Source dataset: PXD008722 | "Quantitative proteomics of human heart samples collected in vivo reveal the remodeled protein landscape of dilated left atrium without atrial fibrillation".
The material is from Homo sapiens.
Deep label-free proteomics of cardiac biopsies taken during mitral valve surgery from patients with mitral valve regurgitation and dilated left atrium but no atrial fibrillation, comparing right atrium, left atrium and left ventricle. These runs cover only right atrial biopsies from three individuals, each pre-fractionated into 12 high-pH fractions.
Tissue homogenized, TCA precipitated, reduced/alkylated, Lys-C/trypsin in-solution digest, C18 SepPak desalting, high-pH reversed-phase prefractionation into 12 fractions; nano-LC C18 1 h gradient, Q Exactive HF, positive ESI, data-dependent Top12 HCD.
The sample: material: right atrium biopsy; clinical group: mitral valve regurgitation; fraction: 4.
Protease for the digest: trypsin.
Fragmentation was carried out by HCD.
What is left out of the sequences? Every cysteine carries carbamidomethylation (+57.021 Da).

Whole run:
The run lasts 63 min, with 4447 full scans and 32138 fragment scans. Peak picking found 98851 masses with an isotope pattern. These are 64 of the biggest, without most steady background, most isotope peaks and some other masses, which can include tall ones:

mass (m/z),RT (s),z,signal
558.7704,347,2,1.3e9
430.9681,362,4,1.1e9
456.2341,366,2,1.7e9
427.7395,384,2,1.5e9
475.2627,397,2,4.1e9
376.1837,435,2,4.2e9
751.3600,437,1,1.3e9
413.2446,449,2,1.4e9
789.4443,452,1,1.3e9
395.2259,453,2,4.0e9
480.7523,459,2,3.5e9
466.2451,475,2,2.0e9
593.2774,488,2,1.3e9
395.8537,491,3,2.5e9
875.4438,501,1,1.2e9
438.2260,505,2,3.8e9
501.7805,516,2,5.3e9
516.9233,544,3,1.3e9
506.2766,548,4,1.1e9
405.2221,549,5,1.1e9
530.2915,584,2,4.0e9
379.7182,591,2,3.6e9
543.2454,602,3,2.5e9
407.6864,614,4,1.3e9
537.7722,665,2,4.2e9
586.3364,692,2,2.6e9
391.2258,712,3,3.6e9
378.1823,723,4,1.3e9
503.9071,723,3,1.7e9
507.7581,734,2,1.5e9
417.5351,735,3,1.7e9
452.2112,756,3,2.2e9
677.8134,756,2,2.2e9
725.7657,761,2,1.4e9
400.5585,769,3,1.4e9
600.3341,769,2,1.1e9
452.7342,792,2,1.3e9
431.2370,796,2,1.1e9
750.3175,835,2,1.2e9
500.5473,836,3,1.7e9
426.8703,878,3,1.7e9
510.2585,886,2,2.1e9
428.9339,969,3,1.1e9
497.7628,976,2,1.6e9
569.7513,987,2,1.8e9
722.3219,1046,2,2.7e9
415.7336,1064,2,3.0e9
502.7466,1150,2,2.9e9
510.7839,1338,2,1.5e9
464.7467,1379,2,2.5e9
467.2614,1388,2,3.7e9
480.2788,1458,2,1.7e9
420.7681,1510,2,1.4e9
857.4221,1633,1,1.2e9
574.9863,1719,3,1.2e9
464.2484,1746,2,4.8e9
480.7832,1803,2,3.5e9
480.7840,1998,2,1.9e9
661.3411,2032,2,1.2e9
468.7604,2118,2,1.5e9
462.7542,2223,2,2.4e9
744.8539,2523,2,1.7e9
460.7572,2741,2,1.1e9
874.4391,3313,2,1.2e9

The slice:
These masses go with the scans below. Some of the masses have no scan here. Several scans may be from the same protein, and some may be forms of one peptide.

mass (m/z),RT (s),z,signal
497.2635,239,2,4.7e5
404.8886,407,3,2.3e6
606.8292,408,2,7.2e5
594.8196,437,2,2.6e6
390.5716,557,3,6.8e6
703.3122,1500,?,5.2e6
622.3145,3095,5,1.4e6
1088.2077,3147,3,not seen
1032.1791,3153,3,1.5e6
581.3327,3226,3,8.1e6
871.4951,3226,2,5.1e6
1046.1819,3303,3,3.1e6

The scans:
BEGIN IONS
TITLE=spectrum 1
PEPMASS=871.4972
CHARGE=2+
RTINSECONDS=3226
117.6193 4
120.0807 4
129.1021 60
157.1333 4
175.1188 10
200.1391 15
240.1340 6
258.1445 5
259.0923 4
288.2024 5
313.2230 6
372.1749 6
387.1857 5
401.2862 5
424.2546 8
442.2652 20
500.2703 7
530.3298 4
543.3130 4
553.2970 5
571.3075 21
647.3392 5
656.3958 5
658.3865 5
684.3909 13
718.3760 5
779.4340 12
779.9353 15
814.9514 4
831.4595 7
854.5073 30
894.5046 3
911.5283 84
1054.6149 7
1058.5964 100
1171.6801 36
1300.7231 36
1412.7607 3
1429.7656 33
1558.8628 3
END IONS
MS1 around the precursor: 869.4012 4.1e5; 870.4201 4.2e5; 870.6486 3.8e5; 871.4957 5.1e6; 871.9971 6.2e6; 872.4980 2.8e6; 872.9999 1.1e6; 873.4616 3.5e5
Potential peptides:
1) IAKEEIFGPVQEILR: 0.99
Protein: Retinal dehydrogenase 2 (ALDH1A2, O94788)
Matched peaks: 120.0807 is imm(F), 157.1333 is a2, 175.1188 is y1, 200.1391 is internal AK, 240.1340 is internal KE-H2O, 258.1445 is internal KE, 259.0923 is internal EE, 288.2024 is y2, 313.2230 is b3, 372.1749 is internal EEI, 387.1857 is internal KEE, 401.2862 is y3, 424.2546 is b4-H2O, 442.2652 is b4, 500.2703 is internal KEEI, 530.3298 is y4, 543.3130 is a5, 553.2970 is b5-H2O, 571.3075 is b5, 656.3958 is a6, 658.3865 is y5, 684.3909 is b6, 779.4340 is y13^2+, 779.9353 is y13^2+ M+1, 814.9514 is y14^2+, 831.4595 is b7, 854.5073 is y7, 894.5046 is y8-NH3, 911.5283 is y8, 1058.5964 is y9, 1171.6801 is y10, 1300.7231 is y11, 1429.7656 is y12

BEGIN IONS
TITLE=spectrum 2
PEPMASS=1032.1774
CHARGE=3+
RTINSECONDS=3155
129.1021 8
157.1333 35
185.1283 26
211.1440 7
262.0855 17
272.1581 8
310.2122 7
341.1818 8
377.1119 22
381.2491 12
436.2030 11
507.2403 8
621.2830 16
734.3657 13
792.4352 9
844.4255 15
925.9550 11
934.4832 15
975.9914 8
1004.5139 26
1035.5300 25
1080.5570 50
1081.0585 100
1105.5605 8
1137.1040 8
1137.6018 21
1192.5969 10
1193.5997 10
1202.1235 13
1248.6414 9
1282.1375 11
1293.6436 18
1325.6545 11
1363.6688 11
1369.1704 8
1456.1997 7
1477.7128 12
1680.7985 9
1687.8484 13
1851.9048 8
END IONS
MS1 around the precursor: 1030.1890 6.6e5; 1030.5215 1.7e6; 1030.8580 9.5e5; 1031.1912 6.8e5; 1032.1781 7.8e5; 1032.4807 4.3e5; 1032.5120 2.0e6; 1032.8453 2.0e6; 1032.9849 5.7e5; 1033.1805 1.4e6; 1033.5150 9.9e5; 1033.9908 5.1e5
Potential peptides:
1) AISSSSCELPLVAVCQVTSTPDKQQNFK: 0.90
Protein: Deaminated glutathione amidase (NIT1, Q86X76)
Matched peaks: 129.1021 is y1-H2O, 157.1333 is a2, 185.1283 is b2, 272.1581 is b3, 310.2122 is internal PLV, 341.1818 is b4-H2O, 377.1119 is internal SCE, 381.2491 is internal PLVA, 792.4352 is y6, 925.9550 is y16^2+, 1004.5139 is y8, 1080.5570 is y19^2+, 1081.0585 is y19^2+ M+1, 1105.5605 is y9, 1137.1040 is y20^2+, 1137.6018 is y20^2+ M+1, 1192.5969 is y10, 1193.5997 is y10 M+1, 1293.6436 is y11, 1680.7985 is y14

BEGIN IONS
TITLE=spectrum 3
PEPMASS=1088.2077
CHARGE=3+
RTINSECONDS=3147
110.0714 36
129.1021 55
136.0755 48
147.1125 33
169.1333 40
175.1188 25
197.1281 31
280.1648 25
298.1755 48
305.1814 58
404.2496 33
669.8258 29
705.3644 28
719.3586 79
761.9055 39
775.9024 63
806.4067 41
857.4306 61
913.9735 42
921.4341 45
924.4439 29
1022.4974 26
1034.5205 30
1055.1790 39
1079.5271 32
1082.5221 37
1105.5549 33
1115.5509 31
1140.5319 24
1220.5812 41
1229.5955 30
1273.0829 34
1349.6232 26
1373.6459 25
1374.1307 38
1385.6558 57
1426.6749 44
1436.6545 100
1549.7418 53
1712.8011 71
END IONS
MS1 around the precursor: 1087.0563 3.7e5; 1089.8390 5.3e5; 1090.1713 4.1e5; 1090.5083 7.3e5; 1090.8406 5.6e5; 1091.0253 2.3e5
Potential peptides:
1) VPTISINKTEGCHIYLSEDALDCEIVSAK: 0.99
Protein: Adenylyl cyclase-associated protein 2 (CAP2, P40123)
Matched peaks: 110.0714 is imm(H), 129.1021 is y1-H2O, 136.0755 is imm(Y), 147.1125 is y1, 169.1333 is a2, 197.1281 is b2, 280.1648 is b3-H2O, 298.1755 is b3, 305.1814 is y3, 404.2496 is y4, 719.3586 is b13^2+, 775.9024 is b14^2+, 806.4067 is y7, 857.4306 is b15^2+, 913.9735 is b16^2+, 921.4341 is y8, 1034.5205 is y9, 1055.1790 is y28^3+, 1079.5271 is b19^2+, 1082.5221 is precursor-NH3^3+, 1105.5549 is y10, 1220.5812 is y11, 1349.6232 is y12, 1373.6459 is b24^2+, 1426.6749 is y25^2+, 1436.6545 is y13, 1549.7418 is y14, 1712.8011 is y15

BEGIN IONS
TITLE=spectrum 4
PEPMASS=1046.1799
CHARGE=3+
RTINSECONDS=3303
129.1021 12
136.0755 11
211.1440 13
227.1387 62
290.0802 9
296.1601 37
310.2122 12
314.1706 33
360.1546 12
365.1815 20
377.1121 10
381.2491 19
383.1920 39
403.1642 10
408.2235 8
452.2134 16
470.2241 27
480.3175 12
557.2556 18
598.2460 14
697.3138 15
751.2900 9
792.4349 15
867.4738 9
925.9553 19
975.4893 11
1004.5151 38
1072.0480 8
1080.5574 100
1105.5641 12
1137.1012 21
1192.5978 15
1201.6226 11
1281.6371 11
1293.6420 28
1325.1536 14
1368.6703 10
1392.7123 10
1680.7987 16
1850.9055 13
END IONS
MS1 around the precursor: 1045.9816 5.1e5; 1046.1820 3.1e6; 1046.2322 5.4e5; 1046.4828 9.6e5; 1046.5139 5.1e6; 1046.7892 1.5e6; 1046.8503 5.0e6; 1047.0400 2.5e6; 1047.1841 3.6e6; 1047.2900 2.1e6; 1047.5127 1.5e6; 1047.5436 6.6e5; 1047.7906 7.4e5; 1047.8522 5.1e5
Relative to scan 2, the neutral mass is about 42.01 Da heavier. The peaks in common include scan 2's y8, y9, y10, y11, y14, y16^2+, y19^2+ and y20^2+. Moved by the same mass: that scan's b2 to 227.1387, b3 to 314.1706.
Potential peptides:
1) [Acetyl]-AISSSSCELPLVAVCQVTSTPDKQQNFK: 0.99
Protein: Deaminated glutathione amidase (NIT1, Q86X76)
Matched peaks: 129.1021 is y1-H2O, 211.1440 is internal LP, 227.1387 is b2, 290.0802 is internal CE, 296.1601 is b3-H2O, 310.2122 is internal PLV, 314.1706 is b3, 377.1121 is internal SCE, 381.2491 is internal PLVA, 383.1920 is b4-H2O, 403.1642 is internal CEL, 408.2235 is y3, 470.2241 is b5-H2O, 480.3175 is internal PLVAV, 557.2556 is b6-H2O, 792.4349 is y6, 925.9553 is y16^2+, 975.4893 is y17^2+, 1004.5151 is y8, 1072.0480 is y19-NH3^2+, 1080.5574 is y19^2+, 1105.5641 is y9, 1137.1012 is y20^2+, 1192.5978 is y10, 1201.6226 is y21^2+, 1281.6371 is y22^2+, 1293.6420 is y11, 1325.1536 is y23^2+, 1368.6703 is y24^2+, 1392.7123 is y12, 1680.7987 is y14, 1850.9055 is y16

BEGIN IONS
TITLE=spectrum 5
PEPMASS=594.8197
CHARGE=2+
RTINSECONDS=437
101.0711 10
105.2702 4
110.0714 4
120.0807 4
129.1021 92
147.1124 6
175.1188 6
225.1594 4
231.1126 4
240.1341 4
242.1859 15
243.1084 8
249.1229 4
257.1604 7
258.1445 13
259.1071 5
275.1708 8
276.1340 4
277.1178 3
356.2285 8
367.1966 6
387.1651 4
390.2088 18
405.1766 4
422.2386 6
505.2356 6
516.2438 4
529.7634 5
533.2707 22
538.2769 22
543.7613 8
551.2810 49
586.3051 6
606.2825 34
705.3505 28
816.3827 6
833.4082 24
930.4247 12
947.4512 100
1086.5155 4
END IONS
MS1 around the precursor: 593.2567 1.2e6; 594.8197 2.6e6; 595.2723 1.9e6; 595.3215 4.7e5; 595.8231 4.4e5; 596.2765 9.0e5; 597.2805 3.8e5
Potential peptides:
1) LKNQVTDTNR: 0.99
Protein: Exocyst complex component 6B (EXOC6B, Q9Y2D4)
Matched peaks: 101.0711 is imm(Q), 175.1188 is y1, 225.1594 is b2-NH3, 242.1859 is b2, 243.1084 is internal NQ, 356.2285 is b3, 390.2088 is y3, 505.2356 is y4, 529.7634 is y9-NH3^2+, 538.2769 is y9^2+, 586.3051 is precursor-NH3^2+, 606.2825 is y5, 705.3505 is y6, 816.3827 is y7-NH3, 833.4082 is y7, 930.4247 is y8-NH3, 947.4512 is y8

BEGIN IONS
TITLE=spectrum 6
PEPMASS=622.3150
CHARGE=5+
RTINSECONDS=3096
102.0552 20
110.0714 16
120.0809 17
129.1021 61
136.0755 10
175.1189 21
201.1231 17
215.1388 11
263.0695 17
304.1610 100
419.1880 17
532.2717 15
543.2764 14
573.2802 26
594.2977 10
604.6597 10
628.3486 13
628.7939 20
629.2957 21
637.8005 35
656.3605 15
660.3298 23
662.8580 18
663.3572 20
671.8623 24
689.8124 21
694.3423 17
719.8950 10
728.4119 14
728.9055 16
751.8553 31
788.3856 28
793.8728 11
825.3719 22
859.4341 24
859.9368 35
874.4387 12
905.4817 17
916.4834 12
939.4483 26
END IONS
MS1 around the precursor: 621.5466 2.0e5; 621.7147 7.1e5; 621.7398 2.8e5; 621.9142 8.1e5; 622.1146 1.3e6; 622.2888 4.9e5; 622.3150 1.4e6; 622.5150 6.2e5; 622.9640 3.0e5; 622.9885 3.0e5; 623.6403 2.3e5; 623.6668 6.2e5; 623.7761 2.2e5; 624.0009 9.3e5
Potential peptides: unassigned

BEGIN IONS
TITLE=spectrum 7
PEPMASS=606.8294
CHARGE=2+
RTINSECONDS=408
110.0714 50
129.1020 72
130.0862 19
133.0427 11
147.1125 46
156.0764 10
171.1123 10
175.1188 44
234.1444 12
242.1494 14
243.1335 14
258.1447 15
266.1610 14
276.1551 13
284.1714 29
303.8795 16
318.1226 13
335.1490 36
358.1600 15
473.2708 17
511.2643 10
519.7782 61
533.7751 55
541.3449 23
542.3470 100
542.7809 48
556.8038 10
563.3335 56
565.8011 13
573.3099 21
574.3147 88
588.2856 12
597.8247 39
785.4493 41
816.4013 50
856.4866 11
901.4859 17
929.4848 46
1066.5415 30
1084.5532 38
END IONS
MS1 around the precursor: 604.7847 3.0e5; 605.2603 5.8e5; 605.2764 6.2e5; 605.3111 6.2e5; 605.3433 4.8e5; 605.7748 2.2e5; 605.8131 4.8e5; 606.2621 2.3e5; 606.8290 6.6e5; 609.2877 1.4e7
Potential peptides:
1) KCLREEIHK: 0.95
Protein: Transmembrane emp24 domain-containing protein 10 (TMED10, P49755)
Matched peaks: 110.0714 is imm(H), 129.1020 is y1-H2O, 130.0862 is y1-NH3, 133.0427 is imm(C(cam)), 147.1125 is y1, 266.1610 is y2-H2O, 284.1714 is y2, 533.7751 is b8^2+, 542.7809 is y8^2+, 597.8247 is precursor-H2O^2+, 816.4013 is b6, 901.4859 is a7, 929.4848 is b7, 1066.5415 is b8, 1084.5532 is y8

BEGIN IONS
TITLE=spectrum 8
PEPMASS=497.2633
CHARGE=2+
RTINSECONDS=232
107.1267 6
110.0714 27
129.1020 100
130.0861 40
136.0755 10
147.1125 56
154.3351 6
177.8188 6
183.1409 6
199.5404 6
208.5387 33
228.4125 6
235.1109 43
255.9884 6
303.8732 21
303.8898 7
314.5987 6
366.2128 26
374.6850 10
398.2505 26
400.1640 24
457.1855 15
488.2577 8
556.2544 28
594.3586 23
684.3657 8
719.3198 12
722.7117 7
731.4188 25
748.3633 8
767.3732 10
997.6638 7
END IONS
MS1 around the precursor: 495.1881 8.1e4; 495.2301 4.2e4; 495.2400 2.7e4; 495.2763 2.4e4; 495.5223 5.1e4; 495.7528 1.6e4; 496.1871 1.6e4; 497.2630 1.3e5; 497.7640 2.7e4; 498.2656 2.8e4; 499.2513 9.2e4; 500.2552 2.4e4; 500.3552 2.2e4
Potential peptides:
1) M[Dioxidation]VHGVYKK: 0.85
Protein: NADH dehydrogenase [ubiquinone] 1 beta subcomplex subunit 6 (NDUFB6, O95139)
Matched peaks: 110.0714 is imm(H), 129.1020 is y1-H2O, 130.0861 is y1-NH3, 136.0755 is imm(Y), 147.1125 is y1, 235.1109 is a2, 366.2128 is y6^2+, 400.1640 is b3, 457.1855 is b4, 488.2577 is precursor-H2O^2+, 556.2544 is b5, 594.3586 is y5, 719.3198 is b6, 731.4188 is y6

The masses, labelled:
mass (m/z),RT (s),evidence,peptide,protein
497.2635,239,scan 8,M[Dioxidation]VHGVYKK,NDUFB6
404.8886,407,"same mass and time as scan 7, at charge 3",KCLREEIHK,TMED10
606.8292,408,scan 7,KCLREEIHK,TMED10
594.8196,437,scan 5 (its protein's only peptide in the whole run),LKNQVTDTNR,EXOC6B (rests on one peptide)
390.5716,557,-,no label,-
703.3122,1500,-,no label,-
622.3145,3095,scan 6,no label,-
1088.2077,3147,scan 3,VPTISINKTEGCHIYLSEDALDCEIVSAK,CAP2
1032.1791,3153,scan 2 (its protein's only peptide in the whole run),AISSSSCELPLVAVCQVTSTPDKQQNFK,NIT1 (rests on one peptide)
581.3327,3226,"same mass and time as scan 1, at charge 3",IAKEEIFGPVQEILR,ALDH1A2
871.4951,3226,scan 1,IAKEEIFGPVQEILR,ALDH1A2
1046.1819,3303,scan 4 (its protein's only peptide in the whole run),[Acetyl]-AISSSSCELPLVAVCQVTSTPDKQQNFK,NIT1 (rests on one peptide)